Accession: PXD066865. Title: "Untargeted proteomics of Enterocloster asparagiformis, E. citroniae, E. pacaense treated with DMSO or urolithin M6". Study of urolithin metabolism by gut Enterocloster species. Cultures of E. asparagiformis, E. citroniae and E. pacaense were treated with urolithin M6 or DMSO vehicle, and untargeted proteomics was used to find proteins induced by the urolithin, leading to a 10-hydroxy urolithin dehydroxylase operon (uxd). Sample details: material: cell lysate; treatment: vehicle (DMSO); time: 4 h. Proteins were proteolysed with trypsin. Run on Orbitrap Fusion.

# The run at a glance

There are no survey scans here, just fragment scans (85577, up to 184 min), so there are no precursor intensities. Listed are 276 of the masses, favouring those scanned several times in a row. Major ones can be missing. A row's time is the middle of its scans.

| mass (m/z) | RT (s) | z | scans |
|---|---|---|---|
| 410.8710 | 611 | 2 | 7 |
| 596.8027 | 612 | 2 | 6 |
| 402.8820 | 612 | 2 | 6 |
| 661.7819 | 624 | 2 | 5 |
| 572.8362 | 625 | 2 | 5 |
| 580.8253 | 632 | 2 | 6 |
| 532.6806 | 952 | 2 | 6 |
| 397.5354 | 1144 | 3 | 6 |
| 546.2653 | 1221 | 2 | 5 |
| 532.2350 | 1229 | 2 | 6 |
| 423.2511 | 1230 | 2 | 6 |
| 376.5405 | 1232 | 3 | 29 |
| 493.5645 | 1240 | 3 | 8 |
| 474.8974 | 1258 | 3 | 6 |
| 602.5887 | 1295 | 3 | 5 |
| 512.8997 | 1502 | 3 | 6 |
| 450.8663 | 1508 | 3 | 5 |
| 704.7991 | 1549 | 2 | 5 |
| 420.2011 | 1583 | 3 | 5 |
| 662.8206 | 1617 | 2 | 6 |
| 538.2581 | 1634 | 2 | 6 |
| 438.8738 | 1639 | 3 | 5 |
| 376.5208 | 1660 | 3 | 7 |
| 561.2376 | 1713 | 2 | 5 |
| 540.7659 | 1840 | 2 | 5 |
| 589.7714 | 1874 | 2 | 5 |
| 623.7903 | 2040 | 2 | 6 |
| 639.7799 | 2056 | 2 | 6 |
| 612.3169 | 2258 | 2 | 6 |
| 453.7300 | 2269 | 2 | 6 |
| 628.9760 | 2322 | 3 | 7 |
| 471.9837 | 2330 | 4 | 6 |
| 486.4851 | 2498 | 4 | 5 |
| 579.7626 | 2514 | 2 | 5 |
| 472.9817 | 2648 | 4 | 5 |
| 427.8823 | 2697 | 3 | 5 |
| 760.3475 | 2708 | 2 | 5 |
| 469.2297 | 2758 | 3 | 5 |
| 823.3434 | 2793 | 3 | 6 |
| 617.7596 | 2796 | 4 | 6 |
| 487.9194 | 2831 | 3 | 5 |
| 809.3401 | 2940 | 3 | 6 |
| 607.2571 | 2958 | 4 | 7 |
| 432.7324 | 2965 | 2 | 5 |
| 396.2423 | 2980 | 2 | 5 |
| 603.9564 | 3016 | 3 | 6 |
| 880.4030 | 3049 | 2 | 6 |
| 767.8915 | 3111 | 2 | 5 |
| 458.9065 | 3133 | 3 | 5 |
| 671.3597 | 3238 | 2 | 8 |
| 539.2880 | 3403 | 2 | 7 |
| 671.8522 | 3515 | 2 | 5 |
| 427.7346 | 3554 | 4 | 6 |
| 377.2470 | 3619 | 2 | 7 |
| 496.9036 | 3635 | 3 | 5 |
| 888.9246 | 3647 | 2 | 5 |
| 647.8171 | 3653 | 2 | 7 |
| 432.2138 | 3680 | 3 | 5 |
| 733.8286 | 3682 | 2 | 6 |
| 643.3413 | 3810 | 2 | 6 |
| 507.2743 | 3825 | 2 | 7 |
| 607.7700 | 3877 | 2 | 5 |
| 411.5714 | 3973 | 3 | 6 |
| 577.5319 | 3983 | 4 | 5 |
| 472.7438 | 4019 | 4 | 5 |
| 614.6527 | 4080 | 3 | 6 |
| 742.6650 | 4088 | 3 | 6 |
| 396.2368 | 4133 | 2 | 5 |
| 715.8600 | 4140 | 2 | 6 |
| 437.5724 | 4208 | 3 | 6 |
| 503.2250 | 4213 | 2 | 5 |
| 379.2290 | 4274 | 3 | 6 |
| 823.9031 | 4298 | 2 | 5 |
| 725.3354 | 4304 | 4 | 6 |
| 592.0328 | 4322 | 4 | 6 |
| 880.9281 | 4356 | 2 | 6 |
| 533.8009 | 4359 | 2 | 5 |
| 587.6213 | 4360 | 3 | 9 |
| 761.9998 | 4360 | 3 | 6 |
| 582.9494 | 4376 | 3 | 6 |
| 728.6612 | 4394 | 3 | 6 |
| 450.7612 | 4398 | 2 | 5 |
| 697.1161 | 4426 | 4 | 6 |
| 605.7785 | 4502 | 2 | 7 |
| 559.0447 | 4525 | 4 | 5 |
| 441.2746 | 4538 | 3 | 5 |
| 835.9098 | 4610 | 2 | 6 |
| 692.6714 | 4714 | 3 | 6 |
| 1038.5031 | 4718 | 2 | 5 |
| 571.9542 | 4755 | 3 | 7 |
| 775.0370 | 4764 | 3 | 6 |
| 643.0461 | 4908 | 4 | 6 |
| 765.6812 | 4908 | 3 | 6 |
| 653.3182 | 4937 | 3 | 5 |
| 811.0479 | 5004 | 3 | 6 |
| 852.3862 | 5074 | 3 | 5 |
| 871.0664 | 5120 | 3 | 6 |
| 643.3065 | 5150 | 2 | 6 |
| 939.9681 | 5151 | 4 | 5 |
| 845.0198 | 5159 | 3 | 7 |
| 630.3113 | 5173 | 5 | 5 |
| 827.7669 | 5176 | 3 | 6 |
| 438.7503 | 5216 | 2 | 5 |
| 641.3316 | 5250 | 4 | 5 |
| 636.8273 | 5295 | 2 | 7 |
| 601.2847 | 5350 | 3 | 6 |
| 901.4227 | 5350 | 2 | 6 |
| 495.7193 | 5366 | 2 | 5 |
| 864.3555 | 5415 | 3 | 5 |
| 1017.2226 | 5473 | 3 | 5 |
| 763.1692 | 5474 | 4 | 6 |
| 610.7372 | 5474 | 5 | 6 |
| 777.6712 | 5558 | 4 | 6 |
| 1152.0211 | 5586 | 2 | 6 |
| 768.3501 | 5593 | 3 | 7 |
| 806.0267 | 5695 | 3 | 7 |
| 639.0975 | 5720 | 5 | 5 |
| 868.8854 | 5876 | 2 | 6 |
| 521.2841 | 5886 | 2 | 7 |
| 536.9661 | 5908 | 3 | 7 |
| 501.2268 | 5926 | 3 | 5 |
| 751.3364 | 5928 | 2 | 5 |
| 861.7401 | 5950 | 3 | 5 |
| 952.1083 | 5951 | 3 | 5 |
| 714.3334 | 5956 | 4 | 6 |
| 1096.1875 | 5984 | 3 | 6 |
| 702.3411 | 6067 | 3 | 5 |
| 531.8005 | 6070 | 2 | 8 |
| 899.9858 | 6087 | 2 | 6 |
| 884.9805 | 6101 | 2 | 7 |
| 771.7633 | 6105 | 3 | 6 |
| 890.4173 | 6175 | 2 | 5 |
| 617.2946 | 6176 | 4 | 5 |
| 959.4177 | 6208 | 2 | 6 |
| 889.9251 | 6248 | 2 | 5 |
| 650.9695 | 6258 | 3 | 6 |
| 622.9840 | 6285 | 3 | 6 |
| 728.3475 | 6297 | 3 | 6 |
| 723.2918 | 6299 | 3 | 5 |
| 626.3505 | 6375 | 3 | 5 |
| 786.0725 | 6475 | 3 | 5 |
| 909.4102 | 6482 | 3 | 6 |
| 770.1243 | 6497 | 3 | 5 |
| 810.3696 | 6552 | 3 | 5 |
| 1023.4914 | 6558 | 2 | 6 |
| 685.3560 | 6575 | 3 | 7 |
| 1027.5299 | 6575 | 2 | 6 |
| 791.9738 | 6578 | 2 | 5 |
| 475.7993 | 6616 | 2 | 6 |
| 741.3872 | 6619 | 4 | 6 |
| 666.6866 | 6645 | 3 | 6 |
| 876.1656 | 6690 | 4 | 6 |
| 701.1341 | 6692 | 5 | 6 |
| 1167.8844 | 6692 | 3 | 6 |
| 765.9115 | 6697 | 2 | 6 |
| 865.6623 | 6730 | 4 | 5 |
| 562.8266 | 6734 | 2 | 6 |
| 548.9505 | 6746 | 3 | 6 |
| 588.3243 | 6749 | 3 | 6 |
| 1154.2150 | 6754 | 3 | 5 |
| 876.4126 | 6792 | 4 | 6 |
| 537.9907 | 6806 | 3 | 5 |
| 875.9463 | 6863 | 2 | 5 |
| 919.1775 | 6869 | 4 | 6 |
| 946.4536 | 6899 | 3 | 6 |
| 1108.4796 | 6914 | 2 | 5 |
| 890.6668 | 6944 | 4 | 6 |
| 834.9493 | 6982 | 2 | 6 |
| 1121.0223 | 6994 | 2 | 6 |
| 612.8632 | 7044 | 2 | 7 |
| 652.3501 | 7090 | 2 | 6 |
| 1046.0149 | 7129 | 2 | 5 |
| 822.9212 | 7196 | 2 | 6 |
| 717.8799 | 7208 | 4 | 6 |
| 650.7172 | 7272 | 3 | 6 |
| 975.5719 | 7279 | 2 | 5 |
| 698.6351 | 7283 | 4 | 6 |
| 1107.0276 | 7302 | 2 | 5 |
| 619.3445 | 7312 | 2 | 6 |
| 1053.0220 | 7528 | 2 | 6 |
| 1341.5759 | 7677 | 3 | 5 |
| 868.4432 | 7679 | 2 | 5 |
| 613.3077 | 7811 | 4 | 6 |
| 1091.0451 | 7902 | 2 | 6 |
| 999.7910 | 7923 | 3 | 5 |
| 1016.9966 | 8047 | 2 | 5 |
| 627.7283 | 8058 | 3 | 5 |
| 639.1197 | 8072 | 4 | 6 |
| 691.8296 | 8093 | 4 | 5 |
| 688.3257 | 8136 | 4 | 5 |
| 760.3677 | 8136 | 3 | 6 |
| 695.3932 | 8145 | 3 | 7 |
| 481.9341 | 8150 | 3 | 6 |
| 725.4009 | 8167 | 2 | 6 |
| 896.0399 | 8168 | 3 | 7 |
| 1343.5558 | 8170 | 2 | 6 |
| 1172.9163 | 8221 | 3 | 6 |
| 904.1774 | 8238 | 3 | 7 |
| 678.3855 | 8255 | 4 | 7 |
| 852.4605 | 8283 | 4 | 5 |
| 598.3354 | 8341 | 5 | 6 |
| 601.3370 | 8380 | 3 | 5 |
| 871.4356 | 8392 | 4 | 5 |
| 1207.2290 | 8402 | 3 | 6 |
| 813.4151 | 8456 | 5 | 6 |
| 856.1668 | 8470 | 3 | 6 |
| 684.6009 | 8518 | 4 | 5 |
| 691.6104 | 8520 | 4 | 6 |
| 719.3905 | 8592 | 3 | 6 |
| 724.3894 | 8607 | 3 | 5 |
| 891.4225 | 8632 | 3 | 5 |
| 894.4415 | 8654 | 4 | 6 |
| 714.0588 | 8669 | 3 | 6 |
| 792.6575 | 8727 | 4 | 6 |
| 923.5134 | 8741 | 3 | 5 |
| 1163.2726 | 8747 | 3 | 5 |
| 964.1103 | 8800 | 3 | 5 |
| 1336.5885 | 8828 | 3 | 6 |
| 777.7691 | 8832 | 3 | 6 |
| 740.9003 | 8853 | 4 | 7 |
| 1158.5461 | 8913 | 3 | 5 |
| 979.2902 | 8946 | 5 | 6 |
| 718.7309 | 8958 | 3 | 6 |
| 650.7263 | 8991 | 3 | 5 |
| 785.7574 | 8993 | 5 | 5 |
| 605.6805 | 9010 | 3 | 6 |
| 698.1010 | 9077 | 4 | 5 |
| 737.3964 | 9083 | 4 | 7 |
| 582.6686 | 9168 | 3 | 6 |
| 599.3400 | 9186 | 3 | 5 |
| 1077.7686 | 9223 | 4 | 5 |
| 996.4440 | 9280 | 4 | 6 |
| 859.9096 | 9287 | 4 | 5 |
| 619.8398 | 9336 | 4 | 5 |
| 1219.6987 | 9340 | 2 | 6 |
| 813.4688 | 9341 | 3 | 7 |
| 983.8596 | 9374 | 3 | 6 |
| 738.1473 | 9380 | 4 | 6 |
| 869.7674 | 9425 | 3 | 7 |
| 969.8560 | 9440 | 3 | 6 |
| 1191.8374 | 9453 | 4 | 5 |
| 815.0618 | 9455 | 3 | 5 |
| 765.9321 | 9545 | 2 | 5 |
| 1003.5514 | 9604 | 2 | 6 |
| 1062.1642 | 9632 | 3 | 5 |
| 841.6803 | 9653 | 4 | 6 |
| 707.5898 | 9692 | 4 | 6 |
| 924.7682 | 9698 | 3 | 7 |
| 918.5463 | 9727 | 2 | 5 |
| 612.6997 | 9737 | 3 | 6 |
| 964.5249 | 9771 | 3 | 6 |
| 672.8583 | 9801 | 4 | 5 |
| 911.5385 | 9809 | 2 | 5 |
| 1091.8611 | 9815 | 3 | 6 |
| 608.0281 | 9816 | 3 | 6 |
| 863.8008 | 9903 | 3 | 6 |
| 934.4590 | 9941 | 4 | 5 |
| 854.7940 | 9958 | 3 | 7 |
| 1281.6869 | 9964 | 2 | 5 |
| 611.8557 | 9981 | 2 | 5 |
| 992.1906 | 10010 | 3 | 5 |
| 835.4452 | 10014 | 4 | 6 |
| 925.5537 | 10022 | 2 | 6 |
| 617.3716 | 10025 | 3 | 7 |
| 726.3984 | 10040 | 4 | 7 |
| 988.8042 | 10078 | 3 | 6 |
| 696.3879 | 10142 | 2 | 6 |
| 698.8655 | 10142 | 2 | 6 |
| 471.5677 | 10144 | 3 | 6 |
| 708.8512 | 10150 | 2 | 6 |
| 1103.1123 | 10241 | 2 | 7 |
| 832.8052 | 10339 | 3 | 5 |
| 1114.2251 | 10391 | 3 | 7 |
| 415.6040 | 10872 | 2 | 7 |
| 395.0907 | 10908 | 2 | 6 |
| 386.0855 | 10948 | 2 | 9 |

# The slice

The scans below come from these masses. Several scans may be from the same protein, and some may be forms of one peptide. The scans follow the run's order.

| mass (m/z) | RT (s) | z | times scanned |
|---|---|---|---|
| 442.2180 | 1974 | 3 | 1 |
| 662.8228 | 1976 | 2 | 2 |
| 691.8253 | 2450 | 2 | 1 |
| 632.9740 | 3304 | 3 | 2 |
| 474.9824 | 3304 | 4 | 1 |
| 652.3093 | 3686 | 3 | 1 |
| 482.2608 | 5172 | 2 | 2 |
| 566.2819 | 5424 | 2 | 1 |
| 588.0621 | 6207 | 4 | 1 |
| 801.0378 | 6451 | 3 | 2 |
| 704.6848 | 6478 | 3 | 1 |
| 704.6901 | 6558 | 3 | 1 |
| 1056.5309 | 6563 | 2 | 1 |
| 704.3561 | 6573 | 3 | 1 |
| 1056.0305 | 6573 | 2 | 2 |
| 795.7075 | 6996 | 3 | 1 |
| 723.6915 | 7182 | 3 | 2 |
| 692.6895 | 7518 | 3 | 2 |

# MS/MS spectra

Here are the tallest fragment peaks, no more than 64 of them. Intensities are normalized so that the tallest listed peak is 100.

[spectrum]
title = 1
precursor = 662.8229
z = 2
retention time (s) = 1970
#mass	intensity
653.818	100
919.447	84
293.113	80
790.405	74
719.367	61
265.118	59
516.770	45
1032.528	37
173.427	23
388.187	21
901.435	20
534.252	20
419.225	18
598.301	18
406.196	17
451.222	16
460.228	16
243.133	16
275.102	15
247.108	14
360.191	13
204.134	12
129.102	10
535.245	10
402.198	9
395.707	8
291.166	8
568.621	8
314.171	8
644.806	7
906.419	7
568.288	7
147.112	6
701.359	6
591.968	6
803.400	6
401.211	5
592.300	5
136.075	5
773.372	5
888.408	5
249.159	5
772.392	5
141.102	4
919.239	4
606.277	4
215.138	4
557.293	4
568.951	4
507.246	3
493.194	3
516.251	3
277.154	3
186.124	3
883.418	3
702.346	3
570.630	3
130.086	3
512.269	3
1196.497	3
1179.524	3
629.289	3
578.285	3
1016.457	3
Proposed peptide: EYIEAGKDQSGK
Reliability: 99%
From: a variant or close relative of Class II fructose-1,6-bisphosphate aldolase (fba, A0A3E2VSQ5, Enterocloster citroniae)
Fragment assignments: 147.112 is y1, 204.134 is y2, 291.166 is y3, 419.225 is y4, 534.252 is y5, 719.367 is y7, 360.191 is y7^2+, 790.405 is y8, 395.707 is y8^2+, 919.447 is y9, 460.228 is y9^2+, 1032.528 is y10, 516.770 is y10^2+, 598.301 is y11^2+, 293.113 is b2, 406.196 is b3, 535.245 is b4, 606.277 is b5, 906.419 is b8, 129.102 is y1-H2O, 130.086 is y1-NH3, 186.124 is y2-H2O, 401.211 is y4-H2O, 402.198 is y4-NH3, 701.359 is y7-H2O, 702.346 is y7-NH3, 772.392 is y8-H2O, 901.435 is y9-H2O, 451.222 is y9-H2O^2+, 275.102 is b2-H2O, 388.187 is b3-H2O, 888.408 is b8-H2O, 265.118 is a2, 507.246 is a4, 578.285 is a5, 653.818 is p-H2O^2+, 215.138 is internal IE-CO, 243.133 is internal IE, 249.159 is internal YI-CO, 277.154 is internal YI, 314.171 is internal IEA, 136.075 is imm. Y

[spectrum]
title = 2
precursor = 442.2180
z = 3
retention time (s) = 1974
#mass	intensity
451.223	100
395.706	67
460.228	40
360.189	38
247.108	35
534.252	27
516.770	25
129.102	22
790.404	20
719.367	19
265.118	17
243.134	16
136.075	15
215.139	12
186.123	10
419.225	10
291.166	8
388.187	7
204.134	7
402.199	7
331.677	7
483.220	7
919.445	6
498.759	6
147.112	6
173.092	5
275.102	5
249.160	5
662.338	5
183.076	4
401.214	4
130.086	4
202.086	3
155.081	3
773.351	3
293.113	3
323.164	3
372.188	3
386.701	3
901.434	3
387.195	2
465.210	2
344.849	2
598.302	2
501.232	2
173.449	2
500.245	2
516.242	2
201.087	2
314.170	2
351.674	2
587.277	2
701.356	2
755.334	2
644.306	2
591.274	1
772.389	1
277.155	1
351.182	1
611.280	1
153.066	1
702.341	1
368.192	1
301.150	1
Same neutral mass as scan 1, at another charge and at about the same time. Recurring here: that scan's y7, y7^2+, y8, y8^2+, y9, y9^2+, y10^2+ and y11^2+.
Proposed peptide: EYIEAGKDQSGK
Reliability: 99%
From: a variant or close relative of Class II fructose-1,6-bisphosphate aldolase (fba, A0A3E2VSQ5, Enterocloster citroniae)
Fragment assignments: 147.112 is y1, 204.134 is y2, 291.166 is y3, 419.225 is y4, 534.252 is y5, 331.677 is y6^2+, 719.367 is y7, 360.189 is y7^2+, 790.404 is y8, 395.706 is y8^2+, 919.445 is y9, 460.228 is y9^2+, 516.770 is y10^2+, 344.849 is y10^3+, 598.302 is y11^2+, 293.113 is b2, 129.102 is y1-H2O, 130.086 is y1-NH3, 186.123 is y2-H2O, 401.214 is y4-H2O, 402.199 is y4-NH3, 516.242 is y5-H2O, 323.164 is y6-NH3^2+, 701.356 is y7-H2O, 702.341 is y7-NH3, 351.182 is y7-H2O^2+, 351.674 is y7-NH3^2+, 772.389 is y8-H2O, 386.701 is y8-H2O^2+, 901.434 is y9-H2O, 451.223 is y9-H2O^2+, 275.102 is b2-H2O, 388.187 is b3-H2O, 387.195 is b7-H2O^2+, 265.118 is a2, 173.092 is internal EA-CO, 183.076 is internal EA-H2O, 201.087 is internal EA, 215.139 is internal IE-CO, 243.134 is internal IE, 249.160 is internal YI-CO, 277.155 is internal YI, 301.150 is internal GKD, 314.170 is internal IEA, 372.188 is internal KDQ, 136.075 is imm. Y

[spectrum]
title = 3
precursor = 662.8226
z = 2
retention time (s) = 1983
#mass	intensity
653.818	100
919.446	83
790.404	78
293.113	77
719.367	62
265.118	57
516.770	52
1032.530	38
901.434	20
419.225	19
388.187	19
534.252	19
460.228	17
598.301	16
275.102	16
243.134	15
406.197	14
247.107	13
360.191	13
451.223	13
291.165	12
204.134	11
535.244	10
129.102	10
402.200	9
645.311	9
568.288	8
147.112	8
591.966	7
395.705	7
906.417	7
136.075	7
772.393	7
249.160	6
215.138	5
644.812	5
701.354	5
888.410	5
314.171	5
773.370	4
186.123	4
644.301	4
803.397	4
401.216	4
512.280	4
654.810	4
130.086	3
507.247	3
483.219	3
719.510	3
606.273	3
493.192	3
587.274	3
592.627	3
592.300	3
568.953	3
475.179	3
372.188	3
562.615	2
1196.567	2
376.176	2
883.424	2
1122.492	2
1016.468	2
Same precursor as scan 1 and at about the same time. Shared peaks include scan 1's y7^2+, y8, y8^2+, y9, y9^2+, y10, y10^2+ and y11^2+.
Proposed peptide: EYIEAGKDQSGK
Reliability: 99%
From: a variant or close relative of Class II fructose-1,6-bisphosphate aldolase (fba, A0A3E2VSQ5, Enterocloster citroniae)
Fragment assignments: 147.112 is y1, 204.134 is y2, 291.165 is y3, 419.225 is y4, 534.252 is y5, 719.367 is y7, 360.191 is y7^2+, 790.404 is y8, 395.705 is y8^2+, 919.446 is y9, 460.228 is y9^2+, 1032.530 is y10, 516.770 is y10^2+, 598.301 is y11^2+, 293.113 is b2, 406.197 is b3, 535.244 is b4, 606.273 is b5, 906.417 is b8, 129.102 is y1-H2O, 130.086 is y1-NH3, 186.123 is y2-H2O, 401.216 is y4-H2O, 402.200 is y4-NH3, 701.354 is y7-H2O, 772.393 is y8-H2O, 901.434 is y9-H2O, 451.223 is y9-H2O^2+, 275.102 is b2-H2O, 388.187 is b3-H2O, 888.410 is b8-H2O, 1016.468 is b9-H2O, 265.118 is a2, 507.247 is a4, 653.818 is p-H2O^2+, 215.138 is internal IE-CO, 243.134 is internal IE, 314.171 is internal IEA, 372.188 is internal KDQ, 136.075 is imm. Y

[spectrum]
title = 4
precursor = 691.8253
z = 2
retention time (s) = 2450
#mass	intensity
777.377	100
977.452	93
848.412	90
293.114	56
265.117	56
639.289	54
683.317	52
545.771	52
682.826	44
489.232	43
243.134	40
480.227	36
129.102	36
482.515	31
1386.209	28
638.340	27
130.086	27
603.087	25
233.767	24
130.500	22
Proposed peptide: EYIEAGK(cm)DQSGK
Reliability: 35%
Close rivals: other (prob. 65%)
From: a variant or close relative of Class II fructose-1,6-bisphosphate aldolase (fba, A0A3E2VSQ5, Enterocloster citroniae), if the peptide is right
Fragment assignments: 777.377 is y7, 848.412 is y8, 977.452 is y9, 489.232 is y9^2+, 545.771 is y10^2+, 293.114 is b2, 129.102 is y1-H2O, 130.086 is y1-NH3, 480.227 is y9-H2O^2+, 265.117 is a2, 682.826 is p-H2O^2+, 683.317 is p-NH3^2+, 243.134 is internal IE

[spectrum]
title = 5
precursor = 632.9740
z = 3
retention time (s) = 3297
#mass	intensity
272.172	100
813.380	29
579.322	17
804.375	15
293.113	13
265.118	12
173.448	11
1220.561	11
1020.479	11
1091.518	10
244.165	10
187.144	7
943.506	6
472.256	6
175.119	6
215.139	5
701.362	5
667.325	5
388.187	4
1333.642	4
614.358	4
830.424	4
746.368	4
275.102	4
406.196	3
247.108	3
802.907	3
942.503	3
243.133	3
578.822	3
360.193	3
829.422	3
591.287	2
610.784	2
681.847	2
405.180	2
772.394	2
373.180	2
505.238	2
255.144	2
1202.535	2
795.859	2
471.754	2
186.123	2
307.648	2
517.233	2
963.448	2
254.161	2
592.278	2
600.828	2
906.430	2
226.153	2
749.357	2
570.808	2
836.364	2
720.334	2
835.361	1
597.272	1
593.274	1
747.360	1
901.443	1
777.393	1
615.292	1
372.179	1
Compared with scan 2, the neutral mass is about 572.27 Da heavier. Shared peaks include that scan's b2. Shifted by that mass, divided by the ion's charge: that scan's y8^2+ to 681.847 (y13^2+ here), y9^2+ to 746.368 (y14^2+ here), y10^2+ to 802.907 (y15^2+ here).
Proposed peptide: EYIEAGKDQSGKGFDPR
Reliability: 99%
From: a variant or close relative of Class II fructose-1,6-bisphosphate aldolase (fba, A0A3E2VSQ5, Enterocloster citroniae)
Fragment assignments: 175.119 is y1, 272.172 is y2, 591.287 is y5, 360.193 is y6^2+, 681.847 is y13^2+, 746.368 is y14^2+, 802.907 is y15^2+, 293.113 is b2, 406.196 is b3, 906.430 is b8, 813.380 is b15^2+, 254.161 is y2-H2O, 255.144 is y2-NH3, 701.362 is y6-H2O, 275.102 is b2-H2O, 388.187 is b3-H2O, 517.233 is b4-H2O, 747.360 is b14-NH3^2+, 804.375 is b15-H2O^2+, 265.118 is a2, 186.123 is internal GK, 215.139 is internal IE-CO, 243.133 is internal IE

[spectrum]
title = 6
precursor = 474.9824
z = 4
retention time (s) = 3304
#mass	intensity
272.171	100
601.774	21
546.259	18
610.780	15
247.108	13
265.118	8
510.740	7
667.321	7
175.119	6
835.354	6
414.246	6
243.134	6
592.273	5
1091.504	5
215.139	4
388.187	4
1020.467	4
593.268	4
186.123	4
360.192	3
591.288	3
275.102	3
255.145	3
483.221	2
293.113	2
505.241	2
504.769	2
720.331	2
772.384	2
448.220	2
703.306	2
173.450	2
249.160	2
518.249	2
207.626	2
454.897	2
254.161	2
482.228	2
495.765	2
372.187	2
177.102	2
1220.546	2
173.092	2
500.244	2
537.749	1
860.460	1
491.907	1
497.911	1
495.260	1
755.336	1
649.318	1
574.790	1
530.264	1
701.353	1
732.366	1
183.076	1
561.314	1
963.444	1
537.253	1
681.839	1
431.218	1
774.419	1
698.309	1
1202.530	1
The same neutral mass as scan 5, at another charge and at about the same time. Recurring here: that scan's b2, y1, y2, y5, y6^2+ and y13^2+.
Proposed peptide: EYIEAGKDQSGKGFDPR
Reliability: 99%
From: a variant or close relative of Class II fructose-1,6-bisphosphate aldolase (fba, A0A3E2VSQ5, Enterocloster citroniae)
Fragment assignments: 175.119 is y1, 272.171 is y2, 591.288 is y5, 360.192 is y6^2+, 431.218 is y12^3+, 681.839 is y13^2+, 454.897 is y13^3+, 497.911 is y14^3+, 293.113 is b2, 254.161 is y2-H2O, 255.145 is y2-NH3, 275.102 is b2-H2O, 388.187 is b3-H2O, 265.118 is a2, 186.123 is internal GK, 215.139 is internal IE-CO, 243.134 is internal IE, 372.187 is internal KDQ, 448.220 is internal KGFD
Likely interfering peptide: TFRPTEKFPAAR, 3+, precursor 474.26. Ions: 414.246 is y4, 561.314 is y5, 732.366 is b6, 860.460 is b7

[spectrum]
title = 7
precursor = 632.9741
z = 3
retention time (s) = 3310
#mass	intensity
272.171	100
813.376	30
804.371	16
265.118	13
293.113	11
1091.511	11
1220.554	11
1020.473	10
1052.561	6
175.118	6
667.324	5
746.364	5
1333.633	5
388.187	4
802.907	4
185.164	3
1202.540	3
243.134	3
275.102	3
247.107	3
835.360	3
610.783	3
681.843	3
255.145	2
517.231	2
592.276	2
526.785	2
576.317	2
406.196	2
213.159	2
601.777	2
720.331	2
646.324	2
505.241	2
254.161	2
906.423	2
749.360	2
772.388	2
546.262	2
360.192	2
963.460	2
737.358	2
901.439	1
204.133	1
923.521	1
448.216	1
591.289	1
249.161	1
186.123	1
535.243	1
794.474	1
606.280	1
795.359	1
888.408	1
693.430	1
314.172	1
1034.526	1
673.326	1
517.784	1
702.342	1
The same neutral mass as scan 6, at another charge and at about the same time. Shared peaks include scan 6's b2, y1, y2, y5, y6^2+ and y13^2+.
Proposed peptide: EYIEAGKDQSGKGFDPR
Reliability: 99%
From: a variant or close relative of Class II fructose-1,6-bisphosphate aldolase (fba, A0A3E2VSQ5, Enterocloster citroniae)
Fragment assignments: 175.118 is y1, 272.171 is y2, 591.289 is y5, 360.192 is y6^2+, 646.324 is y12^2+, 681.843 is y13^2+, 746.364 is y14^2+, 802.907 is y15^2+, 293.113 is b2, 406.196 is b3, 535.243 is b4, 606.280 is b5, 906.423 is b8, 813.376 is b15^2+, 254.161 is y2-H2O, 255.145 is y2-NH3, 737.358 is y14-H2O^2+, 275.102 is b2-H2O, 388.187 is b3-H2O, 517.231 is b4-H2O, 888.408 is b8-H2O, 673.326 is b13-H2O^2+, 804.371 is b15-H2O^2+, 265.118 is a2, 186.123 is internal GK, 243.134 is internal IE, 314.172 is internal IEA

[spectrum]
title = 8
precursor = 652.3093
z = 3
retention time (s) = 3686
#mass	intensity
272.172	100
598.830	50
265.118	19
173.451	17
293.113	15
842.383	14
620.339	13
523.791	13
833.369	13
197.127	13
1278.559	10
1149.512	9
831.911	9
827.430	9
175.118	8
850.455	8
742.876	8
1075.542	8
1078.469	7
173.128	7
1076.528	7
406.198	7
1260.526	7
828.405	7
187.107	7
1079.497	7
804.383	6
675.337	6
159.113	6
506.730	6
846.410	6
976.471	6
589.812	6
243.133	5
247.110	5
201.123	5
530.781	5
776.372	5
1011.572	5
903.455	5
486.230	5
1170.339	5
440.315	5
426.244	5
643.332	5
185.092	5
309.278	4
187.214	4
Proposed peptide: EYIEAGK(cm)DQSGKGFDPR
Reliability: 25%
Close rivals: EYIEAGKDQSGK(cm)GFDPR (prob. 15%); other (prob. 60%)
The peaks do not settle the modification site.
From: a variant or close relative of Class II fructose-1,6-bisphosphate aldolase (fba, A0A3E2VSQ5, Enterocloster citroniae), if the peptide is right
Fragment assignments, taking the likeliest candidate: 175.118 is y1, 272.172 is y2, 675.337 is y12^2+, 831.911 is y15^2+, 293.113 is b2, 406.198 is b3, 842.383 is b15^2+, 846.410 is y8-NH3, 833.369 is b15-H2O^2+, 265.118 is a2

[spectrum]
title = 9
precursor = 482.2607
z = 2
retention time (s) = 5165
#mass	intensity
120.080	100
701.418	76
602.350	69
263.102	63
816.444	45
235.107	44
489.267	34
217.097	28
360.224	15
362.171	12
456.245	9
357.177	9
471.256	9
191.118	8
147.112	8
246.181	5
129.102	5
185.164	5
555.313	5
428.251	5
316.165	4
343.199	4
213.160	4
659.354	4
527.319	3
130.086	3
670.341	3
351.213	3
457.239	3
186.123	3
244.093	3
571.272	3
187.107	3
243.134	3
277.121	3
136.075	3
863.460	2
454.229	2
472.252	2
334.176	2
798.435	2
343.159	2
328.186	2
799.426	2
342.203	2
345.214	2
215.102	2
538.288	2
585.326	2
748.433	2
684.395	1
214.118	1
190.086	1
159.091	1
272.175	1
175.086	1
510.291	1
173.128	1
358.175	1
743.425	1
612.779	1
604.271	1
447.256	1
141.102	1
Proposed peptide: FDVLENVK
Reliability: 99%
From: a variant or close relative of Class II fructose-1,6-bisphosphate aldolase (fba, A0A3E2VSQ5, Enterocloster citroniae)
Fragment assignments: 147.112 is y1, 246.181 is y2, 360.224 is y3, 489.267 is y4, 602.350 is y5, 701.418 is y6, 351.213 is y6^2+, 816.444 is y7, 263.102 is b2, 362.171 is b3, 129.102 is y1-H2O, 130.086 is y1-NH3, 343.199 is y3-NH3, 471.256 is y4-H2O, 585.326 is y5-NH3, 684.395 is y6-NH3, 798.435 is y7-H2O, 799.426 is y7-NH3, 235.107 is a2, 334.176 is a3, 185.164 is internal VL-CO, 186.123 is internal NV-CO, 187.107 is internal DV-CO, 213.160 is internal VL, 214.118 is internal NV, 215.102 is internal DV, 243.134 is internal LE, 244.093 is internal EN, 328.186 is internal DVL, 342.203 is internal VLE, 343.159 is internal ENV, 357.177 is internal LEN, 456.245 is internal VLEN, 120.080 is imm. F

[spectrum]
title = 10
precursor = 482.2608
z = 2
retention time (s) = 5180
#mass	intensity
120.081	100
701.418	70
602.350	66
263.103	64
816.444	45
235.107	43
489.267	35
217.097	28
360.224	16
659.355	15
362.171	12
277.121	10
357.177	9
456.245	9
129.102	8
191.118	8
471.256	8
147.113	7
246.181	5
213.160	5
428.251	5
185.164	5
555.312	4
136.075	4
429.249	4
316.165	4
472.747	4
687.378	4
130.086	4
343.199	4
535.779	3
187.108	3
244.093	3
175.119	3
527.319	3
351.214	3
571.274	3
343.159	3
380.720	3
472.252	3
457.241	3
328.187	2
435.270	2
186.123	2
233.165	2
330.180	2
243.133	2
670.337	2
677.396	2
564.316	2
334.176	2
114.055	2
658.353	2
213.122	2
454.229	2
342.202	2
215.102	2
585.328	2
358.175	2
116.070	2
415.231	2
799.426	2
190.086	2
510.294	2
Same precursor as scan 9 and at about the same time. Shared peaks include that scan's y1, y2, y3, y4, y5, y6, y6^2+ and y7.
Proposed peptide: FDVLENVK
Reliability: 99%
From: a variant or close relative of Class II fructose-1,6-bisphosphate aldolase (fba, A0A3E2VSQ5, Enterocloster citroniae)
Fragment assignments: 147.113 is y1, 246.181 is y2, 360.224 is y3, 489.267 is y4, 602.350 is y5, 701.418 is y6, 351.214 is y6^2+, 816.444 is y7, 263.103 is b2, 362.171 is b3, 129.102 is y1-H2O, 130.086 is y1-NH3, 343.199 is y3-NH3, 471.256 is y4-H2O, 585.328 is y5-NH3, 799.426 is y7-NH3, 457.241 is b4-H2O, 235.107 is a2, 334.176 is a3, 185.164 is internal VL-CO, 187.108 is internal DV-CO, 213.160 is internal VL, 215.102 is internal DV, 243.133 is internal LE, 244.093 is internal EN, 328.187 is internal DVL, 342.202 is internal VLE, 343.159 is internal ENV, 357.177 is internal LEN, 456.245 is internal VLEN, 120.081 is imm. F

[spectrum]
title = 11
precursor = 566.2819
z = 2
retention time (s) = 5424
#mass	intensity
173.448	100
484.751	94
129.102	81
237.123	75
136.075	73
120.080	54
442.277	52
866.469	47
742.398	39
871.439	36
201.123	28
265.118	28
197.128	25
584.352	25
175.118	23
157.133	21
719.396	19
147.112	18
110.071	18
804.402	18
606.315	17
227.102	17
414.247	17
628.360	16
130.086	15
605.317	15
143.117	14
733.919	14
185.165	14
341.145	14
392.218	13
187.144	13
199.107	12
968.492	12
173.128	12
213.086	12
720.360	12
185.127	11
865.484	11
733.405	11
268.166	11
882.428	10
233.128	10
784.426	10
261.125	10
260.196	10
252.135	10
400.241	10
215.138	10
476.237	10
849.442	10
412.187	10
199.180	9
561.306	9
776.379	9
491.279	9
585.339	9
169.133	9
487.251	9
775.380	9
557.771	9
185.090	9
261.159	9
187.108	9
Proposed peptide: YPENWPGLR
Reliability: 95%
From: a variant or close relative of Class II fructose-1,6-bisphosphate aldolase (fba, A0A3E2VSQ5, Enterocloster citroniae)
Fragment assignments: 175.118 is y1, 442.277 is y4, 628.360 is y5, 742.398 is y6, 871.439 is y7, 968.492 is y8, 484.751 is y8^2+, 261.125 is b2, 476.237 is y8-NH3^2+, 233.128 is a2, 557.771 is p-NH3^2+, 268.166 is internal PGL, 341.145 is internal PEN, 136.075 is imm. Y

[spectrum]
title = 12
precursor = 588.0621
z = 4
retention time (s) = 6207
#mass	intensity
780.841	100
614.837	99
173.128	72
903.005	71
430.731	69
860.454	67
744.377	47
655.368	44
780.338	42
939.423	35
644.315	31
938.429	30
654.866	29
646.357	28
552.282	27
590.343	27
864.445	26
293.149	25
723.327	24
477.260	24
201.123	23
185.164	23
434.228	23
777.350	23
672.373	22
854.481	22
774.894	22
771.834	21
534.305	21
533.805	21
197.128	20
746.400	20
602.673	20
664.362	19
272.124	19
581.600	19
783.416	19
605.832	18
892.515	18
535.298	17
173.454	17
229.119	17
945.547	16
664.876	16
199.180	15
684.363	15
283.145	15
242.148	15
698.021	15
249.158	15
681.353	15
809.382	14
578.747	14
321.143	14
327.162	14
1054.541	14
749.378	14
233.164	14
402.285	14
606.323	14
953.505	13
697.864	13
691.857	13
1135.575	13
Proposed peptide: AAVGDMPLVLHGGTGIPEDMIKK
Reliability: 85%
Close rivals: other (prob. 15%)
From: a variant or close relative of Class II fructose-1,6-bisphosphate aldolase (fba, A0A3E2VSQ5, Enterocloster citroniae)
Fragment assignments: 860.454 is y7, 430.731 is y7^2+, 691.857 is y13^2+, 854.481 is y16^2+, 903.005 is y17^2+, 684.363 is y19^3+, 1054.541 is y20^2+, 242.148 is b3

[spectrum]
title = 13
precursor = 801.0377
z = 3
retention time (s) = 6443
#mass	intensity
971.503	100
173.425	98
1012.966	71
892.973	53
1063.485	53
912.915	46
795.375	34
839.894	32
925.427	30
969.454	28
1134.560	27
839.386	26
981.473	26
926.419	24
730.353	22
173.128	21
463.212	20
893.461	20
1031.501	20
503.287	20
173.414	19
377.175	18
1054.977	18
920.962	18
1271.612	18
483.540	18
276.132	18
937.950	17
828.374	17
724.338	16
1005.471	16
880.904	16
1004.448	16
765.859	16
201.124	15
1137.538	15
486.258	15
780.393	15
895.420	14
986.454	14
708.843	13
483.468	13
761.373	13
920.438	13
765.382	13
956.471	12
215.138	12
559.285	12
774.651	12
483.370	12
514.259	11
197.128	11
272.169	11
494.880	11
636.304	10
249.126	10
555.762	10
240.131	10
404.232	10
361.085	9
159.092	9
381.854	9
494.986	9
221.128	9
Proposed peptide: AGFTSIM(ox)FDGSHYPIEENIEK
Reliability: 99%
From: a variant or close relative of Class II fructose-1,6-bisphosphate aldolase (fba, A0A3E2VSQ5, Enterocloster citroniae)
Fragment assignments: 503.287 is y4, 761.373 is y6, 971.503 is y8, 486.258 is y8^2+, 1134.560 is y9, 1271.612 is y10, 765.859 is y13^2+, 839.386 is y14^2+, 912.915 is y15^2+, 969.454 is y16^2+, 1012.966 is y17^2+, 276.132 is b3, 377.175 is b4, 724.338 is b7, 1063.485 is b19^2+, 1004.448 is y17-NH3^2+, 559.285 is b6-H2O, 1054.977 is b19-NH3^2+, 795.375 is p-NH3^3+, 173.128 is internal SI-CO, 201.124 is internal SI, 221.128 is internal FT-CO, 249.126 is internal FT, 839.894 is y14^2+ M+1

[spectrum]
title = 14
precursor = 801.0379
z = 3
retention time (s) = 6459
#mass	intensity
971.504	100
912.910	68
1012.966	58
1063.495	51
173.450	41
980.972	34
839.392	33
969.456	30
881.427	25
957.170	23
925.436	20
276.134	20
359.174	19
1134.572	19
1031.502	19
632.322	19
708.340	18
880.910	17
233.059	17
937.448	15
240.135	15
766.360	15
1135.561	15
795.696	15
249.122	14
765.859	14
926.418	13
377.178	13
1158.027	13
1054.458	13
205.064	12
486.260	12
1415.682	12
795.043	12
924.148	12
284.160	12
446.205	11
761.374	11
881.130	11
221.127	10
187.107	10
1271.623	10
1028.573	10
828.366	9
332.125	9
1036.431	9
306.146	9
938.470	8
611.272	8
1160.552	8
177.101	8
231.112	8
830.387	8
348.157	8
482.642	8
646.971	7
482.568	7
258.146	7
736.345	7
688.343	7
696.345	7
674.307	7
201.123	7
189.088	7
The same precursor as scan 13 and at about the same time. Recurring here: scan 13's y8^2+, y9, y10, y13^2+, y14^2+, y15^2+, y16^2+ and y17^2+.
Proposed peptide: AGFTSIM(ox)FDGSHYPIEENIEK
Reliability: 99%
From: a variant or close relative of Class II fructose-1,6-bisphosphate aldolase (fba, A0A3E2VSQ5, Enterocloster citroniae)
Fragment assignments: 632.322 is y5, 761.374 is y6, 971.504 is y8, 486.260 is y8^2+, 1134.572 is y9, 1271.623 is y10, 1415.682 is y12, 708.340 is y12^2+, 765.859 is y13^2+, 839.392 is y14^2+, 912.910 is y15^2+, 969.456 is y16^2+, 1012.966 is y17^2+, 276.134 is b3, 377.178 is b4, 1063.495 is b19^2+, 258.146 is y2-H2O, 830.387 is y14-H2O^2+, 880.910 is y15-CH4SO^2+, 937.448 is y16-CH4SO^2+, 980.972 is y17-CH4SO^2+, 359.174 is b4-H2O, 446.205 is b5-H2O, 1054.458 is b19-H2O^2+, 795.043 is p-H2O^3+, 189.088 is internal TS, 201.123 is internal SI, 221.127 is internal FT-CO, 231.112 is internal FT-H2O, 249.122 is internal FT, 306.146 is internal GFT, 348.157 is internal SIM(ox), 766.360 is y13^2+ M+1

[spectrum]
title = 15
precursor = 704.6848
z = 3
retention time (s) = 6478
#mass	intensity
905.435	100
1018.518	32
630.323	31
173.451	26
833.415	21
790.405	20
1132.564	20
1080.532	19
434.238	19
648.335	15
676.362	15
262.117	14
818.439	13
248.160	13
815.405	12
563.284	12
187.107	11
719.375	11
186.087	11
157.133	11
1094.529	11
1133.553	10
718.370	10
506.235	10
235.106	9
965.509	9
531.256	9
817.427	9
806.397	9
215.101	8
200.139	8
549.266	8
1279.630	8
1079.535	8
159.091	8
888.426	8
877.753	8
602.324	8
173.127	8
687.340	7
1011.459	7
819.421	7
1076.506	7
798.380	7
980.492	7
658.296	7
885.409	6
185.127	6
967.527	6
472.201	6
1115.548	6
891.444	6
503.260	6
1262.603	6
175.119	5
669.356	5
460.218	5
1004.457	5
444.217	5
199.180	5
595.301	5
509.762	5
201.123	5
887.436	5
Proposed peptide: EGKYAVGQFNIN(deam)NLEWTK
Reliability: 90%
Close rivals: EGKYAVGQFNINN(deam)LEWTK (prob. 5%)
The peaks do not settle the modification site.
From: Class II fructose-1,6-bisphosphate aldolase (fba, A0A3E2VSQ5, Enterocloster citroniae)
Fragment assignments, taking the likeliest candidate: 248.160 is y2, 434.238 is y3, 563.284 is y4, 676.362 is y5, 790.405 is y6, 905.435 is y7, 1018.518 is y8, 509.762 is y8^2+, 1132.564 is y9, 1279.630 is y10, 549.266 is b5, 648.335 is b6, 833.415 is b8, 980.492 is b9, 1094.529 is b10, 887.436 is y7-H2O, 444.217 is y7-H2O^2+, 1115.548 is y9-NH3, 1262.603 is y10-NH3, 460.218 is b4-H2O, 531.256 is b5-H2O, 630.323 is b6-H2O, 687.340 is b7-H2O, 815.405 is b8-H2O, 1076.506 is b10-H2O, 595.301 is b11-H2O^2+, 186.087 is internal GQ, 235.106 is internal YA, 262.117 is internal FN, 472.201 is internal N(deam)NLE, 503.260 is internal QFNI, 159.091 is imm. W

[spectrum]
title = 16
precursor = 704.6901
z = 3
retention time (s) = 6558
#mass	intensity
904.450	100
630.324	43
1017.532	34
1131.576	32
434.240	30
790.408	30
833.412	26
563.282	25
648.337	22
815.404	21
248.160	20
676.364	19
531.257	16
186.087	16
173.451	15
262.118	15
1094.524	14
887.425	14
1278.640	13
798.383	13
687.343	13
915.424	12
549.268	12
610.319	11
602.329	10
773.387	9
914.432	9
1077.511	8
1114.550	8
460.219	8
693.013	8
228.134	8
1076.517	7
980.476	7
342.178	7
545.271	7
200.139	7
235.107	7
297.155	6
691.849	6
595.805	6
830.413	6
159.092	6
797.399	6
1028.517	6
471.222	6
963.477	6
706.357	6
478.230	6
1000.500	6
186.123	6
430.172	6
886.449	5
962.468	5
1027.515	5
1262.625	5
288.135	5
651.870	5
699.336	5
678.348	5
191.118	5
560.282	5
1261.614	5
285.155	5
Proposed peptide: EGKYAVGQFNINNLEWTK as its M+1 isotope
Reliability: 99%
From: Class II fructose-1,6-bisphosphate aldolase (fba, A0A3E2VSQ5, Enterocloster citroniae)
Fragment assignments: 248.160 is y2, 434.240 is y3, 563.282 is y4, 676.364 is y5, 790.408 is y6, 904.450 is y7, 1017.532 is y8, 1131.576 is y9, 1278.640 is y10, 478.230 is b4, 549.268 is b5, 648.337 is b6, 833.412 is b8, 980.476 is b9, 1094.524 is b10, 545.271 is y4-H2O, 773.387 is y6-NH3, 886.449 is y7-H2O, 887.425 is y7-NH3, 1000.500 is y8-NH3, 1114.550 is y9-NH3, 1261.614 is y10-NH3, 297.155 is b3-H2O, 460.219 is b4-H2O, 531.257 is b5-H2O, 630.324 is b6-H2O, 687.343 is b7-H2O, 815.404 is b8-H2O, 962.468 is b9-H2O, 1076.517 is b10-H2O, 830.413 is b15-H2O^2+, 186.087 is internal GQ, 186.123 is internal GK, 200.139 is internal NI-CO, 228.134 is internal NI, 235.107 is internal YA, 262.118 is internal FN, 285.155 is internal VGQ, 288.135 is internal WT, 342.178 is internal NIN, 471.222 is internal NNLE, 159.092 is imm. W, 963.477 is b9-H2O M+1, 1077.511 is b10-H2O M+1, 1262.625 is y10-NH3 M+1

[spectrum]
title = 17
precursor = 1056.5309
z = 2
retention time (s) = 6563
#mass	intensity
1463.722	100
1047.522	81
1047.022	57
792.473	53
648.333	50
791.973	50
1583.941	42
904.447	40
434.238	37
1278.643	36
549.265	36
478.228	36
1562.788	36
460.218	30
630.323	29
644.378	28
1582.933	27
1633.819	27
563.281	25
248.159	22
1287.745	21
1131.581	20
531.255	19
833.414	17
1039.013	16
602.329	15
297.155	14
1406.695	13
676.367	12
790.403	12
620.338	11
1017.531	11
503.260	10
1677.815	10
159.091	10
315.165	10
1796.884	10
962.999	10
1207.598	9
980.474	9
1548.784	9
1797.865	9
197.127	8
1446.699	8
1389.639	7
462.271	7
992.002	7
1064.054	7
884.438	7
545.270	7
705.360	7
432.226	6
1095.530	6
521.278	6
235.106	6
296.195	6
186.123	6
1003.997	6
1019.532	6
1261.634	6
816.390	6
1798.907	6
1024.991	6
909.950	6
Proposed peptide: EGKYAVGQFNINNLEWTK as its M+1 isotope
Reliability: 99%
From: Class II fructose-1,6-bisphosphate aldolase (fba, A0A3E2VSQ5, Enterocloster citroniae)
Fragment assignments: 248.159 is y2, 434.238 is y3, 563.281 is y4, 676.367 is y5, 790.403 is y6, 904.447 is y7, 1017.531 is y8, 1131.581 is y9, 1278.643 is y10, 1406.695 is y11, 1463.722 is y12, 1562.788 is y13, 1633.819 is y14, 1796.884 is y15, 962.999 is y16^2+, 315.165 is b3, 478.228 is b4, 549.265 is b5, 648.333 is b6, 705.360 is b7, 833.414 is b8, 980.474 is b9, 1207.598 is b11, 1548.784 is b14, 1677.815 is b15, 545.270 is y4-H2O, 1261.634 is y10-NH3, 1446.699 is y12-NH3, 297.155 is b3-H2O, 460.218 is b4-H2O, 531.255 is b5-H2O, 630.323 is b6-H2O, 816.390 is b8-NH3, 620.338 is a6, 1047.022 is p-H2O^2+, 1047.522 is p-NH3^2+, 186.123 is internal GK, 235.106 is internal YA, 462.271 is internal KYAV, 503.260 is internal QFNI, 159.091 is imm. W

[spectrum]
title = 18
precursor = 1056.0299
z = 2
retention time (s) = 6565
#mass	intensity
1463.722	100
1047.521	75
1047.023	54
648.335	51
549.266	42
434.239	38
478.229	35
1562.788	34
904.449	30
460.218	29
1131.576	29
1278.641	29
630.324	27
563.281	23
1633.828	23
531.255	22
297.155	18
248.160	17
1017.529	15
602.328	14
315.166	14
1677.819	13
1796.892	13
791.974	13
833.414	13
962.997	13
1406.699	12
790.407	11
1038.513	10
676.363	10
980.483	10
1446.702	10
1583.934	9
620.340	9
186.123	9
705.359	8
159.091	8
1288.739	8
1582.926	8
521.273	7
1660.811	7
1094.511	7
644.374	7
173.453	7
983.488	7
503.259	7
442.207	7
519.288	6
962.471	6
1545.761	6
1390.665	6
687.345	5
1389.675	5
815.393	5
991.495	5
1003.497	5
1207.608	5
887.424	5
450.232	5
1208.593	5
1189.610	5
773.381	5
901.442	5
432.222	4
Compared with scan 15, the neutral mass is about 0.99 Da lighter. Shared peaks include scan 15's b6, b8, b9, y2, y3, y4, y5 and y6. Shifted by that mass: scan 15's y7 to 904.449, y8 to 1017.529, y9 to 1131.576, y10 to 1278.641.
Proposed peptide: EGKYAVGQFNINNLEWTK
Reliability: 99%
From: Class II fructose-1,6-bisphosphate aldolase (fba, A0A3E2VSQ5, Enterocloster citroniae)
Fragment assignments: 248.160 is y2, 434.239 is y3, 563.281 is y4, 676.363 is y5, 790.407 is y6, 904.449 is y7, 1017.529 is y8, 1131.576 is y9, 1278.641 is y10, 1406.699 is y11, 1463.722 is y12, 1562.788 is y13, 1633.828 is y14, 1796.892 is y15, 962.997 is y16^2+, 315.166 is b3, 478.229 is b4, 549.266 is b5, 648.335 is b6, 705.359 is b7, 833.414 is b8, 980.483 is b9, 1207.608 is b11, 1677.819 is b15, 773.381 is y6-NH3, 887.424 is y7-NH3, 1389.675 is y11-NH3, 1446.702 is y12-NH3, 1545.761 is y13-NH3, 297.155 is b3-H2O, 460.218 is b4-H2O, 531.255 is b5-H2O, 630.324 is b6-H2O, 687.345 is b7-H2O, 962.471 is b9-H2O, 450.232 is a4, 521.273 is a5, 620.340 is a6, 1047.023 is p-H2O^2+, 1047.521 is p-NH3^2+, 186.123 is internal GK, 432.222 is internal VGQF, 503.259 is internal QFNI, 159.091 is imm. W

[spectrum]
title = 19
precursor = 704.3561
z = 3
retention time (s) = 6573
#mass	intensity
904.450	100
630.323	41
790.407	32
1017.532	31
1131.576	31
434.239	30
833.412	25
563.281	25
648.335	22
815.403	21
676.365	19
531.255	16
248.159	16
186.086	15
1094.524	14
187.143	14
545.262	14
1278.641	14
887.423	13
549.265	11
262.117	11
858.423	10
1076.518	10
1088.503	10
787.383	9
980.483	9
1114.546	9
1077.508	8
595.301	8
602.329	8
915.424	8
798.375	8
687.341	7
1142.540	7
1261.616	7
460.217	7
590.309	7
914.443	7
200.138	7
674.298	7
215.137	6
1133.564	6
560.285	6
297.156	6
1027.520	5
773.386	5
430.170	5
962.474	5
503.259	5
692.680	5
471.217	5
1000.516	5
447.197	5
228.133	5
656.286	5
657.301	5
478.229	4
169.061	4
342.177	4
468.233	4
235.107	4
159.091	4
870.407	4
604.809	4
Same neutral mass as scan 18, at another charge and at about the same time. Shared peaks include scan 18's y3, y4, y5, y6, y7, y8, y9 and y10.
Proposed peptide: EGKYAVGQFNINNLEWTK
Reliability: 99%
From: Class II fructose-1,6-bisphosphate aldolase (fba, A0A3E2VSQ5, Enterocloster citroniae)
Fragment assignments: 248.159 is y2, 434.239 is y3, 563.281 is y4, 676.365 is y5, 790.407 is y6, 904.450 is y7, 1017.532 is y8, 1131.576 is y9, 1278.641 is y10, 478.229 is b4, 549.265 is b5, 648.335 is b6, 833.412 is b8, 980.483 is b9, 1094.524 is b10, 773.386 is y6-NH3, 887.423 is y7-NH3, 1000.516 is y8-NH3, 1114.546 is y9-NH3, 1261.616 is y10-NH3, 169.061 is b2-H2O, 297.156 is b3-H2O, 460.217 is b4-H2O, 531.255 is b5-H2O, 630.323 is b6-H2O, 687.341 is b7-H2O, 815.403 is b8-H2O, 962.474 is b9-H2O, 1076.518 is b10-H2O, 595.301 is b11-H2O^2+, 186.086 is internal GQ, 200.138 is internal NI-CO, 228.133 is internal NI, 235.107 is internal YA, 262.117 is internal FN, 342.177 is internal NIN, 447.197 is internal GQFN, 471.217 is internal NNLE, 503.259 is internal QFNI, 159.091 is imm. W

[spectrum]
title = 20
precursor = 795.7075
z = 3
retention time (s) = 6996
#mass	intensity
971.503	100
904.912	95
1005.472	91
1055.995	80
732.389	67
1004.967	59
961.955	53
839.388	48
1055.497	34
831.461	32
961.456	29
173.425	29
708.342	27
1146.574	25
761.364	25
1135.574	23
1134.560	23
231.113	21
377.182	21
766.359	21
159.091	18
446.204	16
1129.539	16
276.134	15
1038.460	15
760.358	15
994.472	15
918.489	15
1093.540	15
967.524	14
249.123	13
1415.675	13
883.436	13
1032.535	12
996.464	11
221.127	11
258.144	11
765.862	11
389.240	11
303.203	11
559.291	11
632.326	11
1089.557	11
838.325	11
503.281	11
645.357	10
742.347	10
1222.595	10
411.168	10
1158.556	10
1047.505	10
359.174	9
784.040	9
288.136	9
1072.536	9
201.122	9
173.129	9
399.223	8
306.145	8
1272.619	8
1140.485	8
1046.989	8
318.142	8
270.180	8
Relative to scan 13, the neutral mass is about 15.99 Da lighter. The peaks in common include scan 13's b3, b4, y4, y6, y8, y9, y13^2+ and y14^2+. Shifted by that mass, divided by the ion's charge: that scan's b7 to 708.342, b19^2+ to 1055.497, y15^2+ to 904.912, y16^2+ to 961.456, y17^2+ to 1004.967.
Proposed peptide: AGFTSIMFDGSHYPIEENIEK
Reliability: 99%
From: a variant or close relative of Class II fructose-1,6-bisphosphate aldolase (fba, A0A3E2VSQ5, Enterocloster citroniae)
Fragment assignments: 389.240 is y3, 503.281 is y4, 632.326 is y5, 761.364 is y6, 971.503 is y8, 1134.560 is y9, 1415.675 is y12, 765.862 is y13^2+, 839.388 is y14^2+, 904.912 is y15^2+, 961.456 is y16^2+, 1004.967 is y17^2+, 276.134 is b3, 377.182 is b4, 708.342 is b7, 1055.497 is b19^2+, 258.144 is y2-H2O, 996.464 is y17-NH3^2+, 359.174 is b4-H2O, 446.204 is b5-H2O, 559.291 is b6-H2O, 173.129 is internal SI-CO, 201.122 is internal SI, 221.127 is internal FT-CO, 231.113 is internal FT-H2O, 249.123 is internal FT, 288.136 is internal GFT-H2O, 306.145 is internal GFT, 766.359 is y13^2+ M+1, 961.955 is y16^2+ M+1, 1005.472 is y17^2+ M+1, 1055.995 is b19^2+ M+1

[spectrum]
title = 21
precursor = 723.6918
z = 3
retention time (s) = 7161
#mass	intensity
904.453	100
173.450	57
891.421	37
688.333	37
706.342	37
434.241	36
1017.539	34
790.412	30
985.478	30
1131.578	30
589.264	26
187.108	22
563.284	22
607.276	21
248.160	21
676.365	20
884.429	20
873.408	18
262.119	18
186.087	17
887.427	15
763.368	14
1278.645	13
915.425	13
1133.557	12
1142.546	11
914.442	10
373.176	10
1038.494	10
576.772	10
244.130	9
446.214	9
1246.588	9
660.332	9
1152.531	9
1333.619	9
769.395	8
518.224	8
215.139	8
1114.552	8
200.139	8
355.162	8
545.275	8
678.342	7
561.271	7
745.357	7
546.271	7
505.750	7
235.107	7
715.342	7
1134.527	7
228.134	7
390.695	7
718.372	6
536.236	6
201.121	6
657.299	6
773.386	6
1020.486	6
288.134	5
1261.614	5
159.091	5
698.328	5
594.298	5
Compared with scan 19, the neutral mass is about 58.01 Da heavier. Shared peaks include that scan's y3, y4, y5, y6, y7, y8, y9 and y10. Moved by the same mass: that scan's b4 to 536.236, b5 to 607.276, b6 to 706.342, b8 to 891.421, b9 to 1038.494.
Proposed peptide: EGK(cm)YAVGQFNINNLEWTK
Reliability: 70%
Close rivals: other (prob. 30%)
From: Class II fructose-1,6-bisphosphate aldolase (fba, A0A3E2VSQ5, Enterocloster citroniae), if the peptide is right
Fragment assignments: 248.160 is y2, 434.241 is y3, 563.284 is y4, 676.365 is y5, 790.412 is y6, 904.453 is y7, 1017.539 is y8, 1131.578 is y9, 1278.645 is y10, 373.176 is b3, 536.236 is b4, 607.276 is b5, 706.342 is b6, 763.368 is b7, 891.421 is b8, 446.214 is b8^2+, 1038.494 is b9, 1152.531 is b10, 576.772 is b10^2+, 545.275 is y4-H2O, 773.386 is y6-NH3, 887.427 is y7-NH3, 1114.552 is y9-NH3, 1261.614 is y10-NH3, 355.162 is b3-H2O, 518.224 is b4-H2O, 589.264 is b5-H2O, 688.333 is b6-H2O, 745.357 is b7-H2O, 873.408 is b8-H2O, 1020.486 is b9-H2O, 1134.527 is b10-H2O, 186.087 is internal GQ, 200.139 is internal NI-CO, 228.134 is internal NI, 235.107 is internal YA, 244.130 is internal GK(cm), 262.119 is internal FN, 288.134 is internal WT, 159.091 is imm. W

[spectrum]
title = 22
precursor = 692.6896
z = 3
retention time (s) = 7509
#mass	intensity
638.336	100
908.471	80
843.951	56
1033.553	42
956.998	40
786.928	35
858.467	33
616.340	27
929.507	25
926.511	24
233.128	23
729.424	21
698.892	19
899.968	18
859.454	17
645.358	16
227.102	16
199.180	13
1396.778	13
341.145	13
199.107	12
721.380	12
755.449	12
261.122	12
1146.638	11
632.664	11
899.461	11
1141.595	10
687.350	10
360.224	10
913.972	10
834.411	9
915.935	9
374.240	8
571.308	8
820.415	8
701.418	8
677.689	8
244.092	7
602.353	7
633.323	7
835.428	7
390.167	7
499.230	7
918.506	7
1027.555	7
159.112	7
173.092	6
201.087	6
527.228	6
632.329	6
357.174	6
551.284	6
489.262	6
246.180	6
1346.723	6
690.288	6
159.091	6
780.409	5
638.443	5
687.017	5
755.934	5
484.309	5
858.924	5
Compared with scan 10, the neutral mass is about 1112.54 Da heavier. The peaks in common include that scan's y2, y3, y4, y5 and y6.
Proposed peptide: YPENWPGLRFDVLENVK
Reliability: 99%
From: a variant or close relative of Class II fructose-1,6-bisphosphate aldolase (fba, A0A3E2VSQ5, Enterocloster citroniae)
Fragment assignments: 246.180 is y2, 360.224 is y3, 489.262 is y4, 602.353 is y5, 701.418 is y6, 645.358 is y11^2+, 786.928 is y13^2+, 843.951 is y14^2+, 908.471 is y15^2+, 956.998 is y16^2+, 638.336 is y16^3+, 261.122 is b2, 390.167 is b3, 690.288 is b5, 858.924 is b14^2+, 915.935 is b15^2+, 835.428 is y14-NH3^2+, 899.461 is y15-H2O^2+, 899.968 is y15-NH3^2+, 233.128 is a2, 687.017 is p-NH3^3+, 341.145 is internal PEN, 357.174 is internal LEN, 527.228 is internal PENW, 159.091 is imm. W, 687.350 is p-NH3^3+ M+1

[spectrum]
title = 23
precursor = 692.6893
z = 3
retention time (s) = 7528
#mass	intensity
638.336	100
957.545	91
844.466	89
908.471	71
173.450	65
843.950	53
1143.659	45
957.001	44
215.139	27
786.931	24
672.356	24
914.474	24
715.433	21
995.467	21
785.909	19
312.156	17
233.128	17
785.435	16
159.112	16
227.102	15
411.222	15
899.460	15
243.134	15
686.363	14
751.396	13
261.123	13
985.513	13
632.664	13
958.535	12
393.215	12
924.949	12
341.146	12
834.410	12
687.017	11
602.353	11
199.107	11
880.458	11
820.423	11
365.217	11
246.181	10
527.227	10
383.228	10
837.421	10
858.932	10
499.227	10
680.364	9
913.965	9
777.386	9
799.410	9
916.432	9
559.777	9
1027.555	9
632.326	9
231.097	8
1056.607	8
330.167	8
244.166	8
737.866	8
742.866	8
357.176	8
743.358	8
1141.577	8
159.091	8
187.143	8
Same precursor as scan 22 and at about the same time. The peaks in common include that scan's b14^2+, y2, y5, y13^2+, y14^2+, y15^2+, y16^2+ and y16^3+.
Proposed peptide: YPENWPGLRFDVLENVK
Reliability: 90%
From: a variant or close relative of Class II fructose-1,6-bisphosphate aldolase (fba, A0A3E2VSQ5, Enterocloster citroniae)
Fragment assignments: 246.181 is y2, 602.353 is y5, 786.931 is y13^2+, 843.950 is y14^2+, 908.471 is y15^2+, 957.001 is y16^2+, 638.336 is y16^3+, 261.123 is b2, 737.866 is b12^2+, 858.932 is b14^2+, 799.410 is y7-NH3, 899.460 is y15-H2O^2+, 233.128 is a2, 687.017 is p-NH3^3+, 341.146 is internal PEN, 357.176 is internal LEN, 527.227 is internal PENW, 686.363 is internal PGLRFD, 159.091 is imm. W

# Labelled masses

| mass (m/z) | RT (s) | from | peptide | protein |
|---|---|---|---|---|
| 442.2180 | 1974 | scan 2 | EYIEAGKDQSGK | a variant or close relative of fba |
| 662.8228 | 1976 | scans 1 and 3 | EYIEAGKDQSGK | a variant or close relative of fba |
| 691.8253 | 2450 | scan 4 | EYIEAGK(cm)DQSGK (only a guess) | a variant or close relative of fba, if the peptide is right |
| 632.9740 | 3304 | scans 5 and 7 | EYIEAGKDQSGKGFDPR | a variant or close relative of fba |
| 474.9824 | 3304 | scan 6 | EYIEAGKDQSGKGFDPR | a variant or close relative of fba |
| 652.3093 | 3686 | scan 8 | EYIEAGK(cm)DQSGKGFDPR (only a guess) | a variant or close relative of fba, if the peptide is right |
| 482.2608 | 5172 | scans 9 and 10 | FDVLENVK | a variant or close relative of fba |
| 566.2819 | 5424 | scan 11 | YPENWPGLR | a variant or close relative of fba |
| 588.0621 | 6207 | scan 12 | AAVGDMPLVLHGGTGIPEDMIKK | a variant or close relative of fba |
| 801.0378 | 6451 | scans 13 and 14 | AGFTSIM(ox)FDGSHYPIEENIEK | a variant or close relative of fba |
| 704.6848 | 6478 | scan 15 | EGKYAVGQFNIN(deam)NLEWTK (site uncertain) | fba |
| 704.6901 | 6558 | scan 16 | EGKYAVGQFNINNLEWTK as its M+1 isotope | fba |
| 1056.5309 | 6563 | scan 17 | EGKYAVGQFNINNLEWTK as its M+1 isotope | fba |
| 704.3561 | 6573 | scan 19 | EGKYAVGQFNINNLEWTK | fba |
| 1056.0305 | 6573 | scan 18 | EGKYAVGQFNINNLEWTK | fba |
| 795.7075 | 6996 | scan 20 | AGFTSIMFDGSHYPIEENIEK | a variant or close relative of fba |
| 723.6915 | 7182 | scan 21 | EGK(cm)YAVGQFNINNLEWTK (uncertain) | fba, if the peptide is right |
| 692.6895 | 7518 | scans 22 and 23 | YPENWPGLRFDVLENVK | a variant or close relative of fba |

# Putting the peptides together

- Scans 1, 2, 3, 5, 6, 7, 9, 10, 11, 12, 13, 14, 15, 16, 17, 18, 19, 20, 22 and 23: 8 peptides of Class II fructose-1,6-bisphosphate aldolase (fba, A0A3E2VSQ5, Enterocloster citroniae) or of its close relatives. Scans 4, 8 and 21 may belong here too.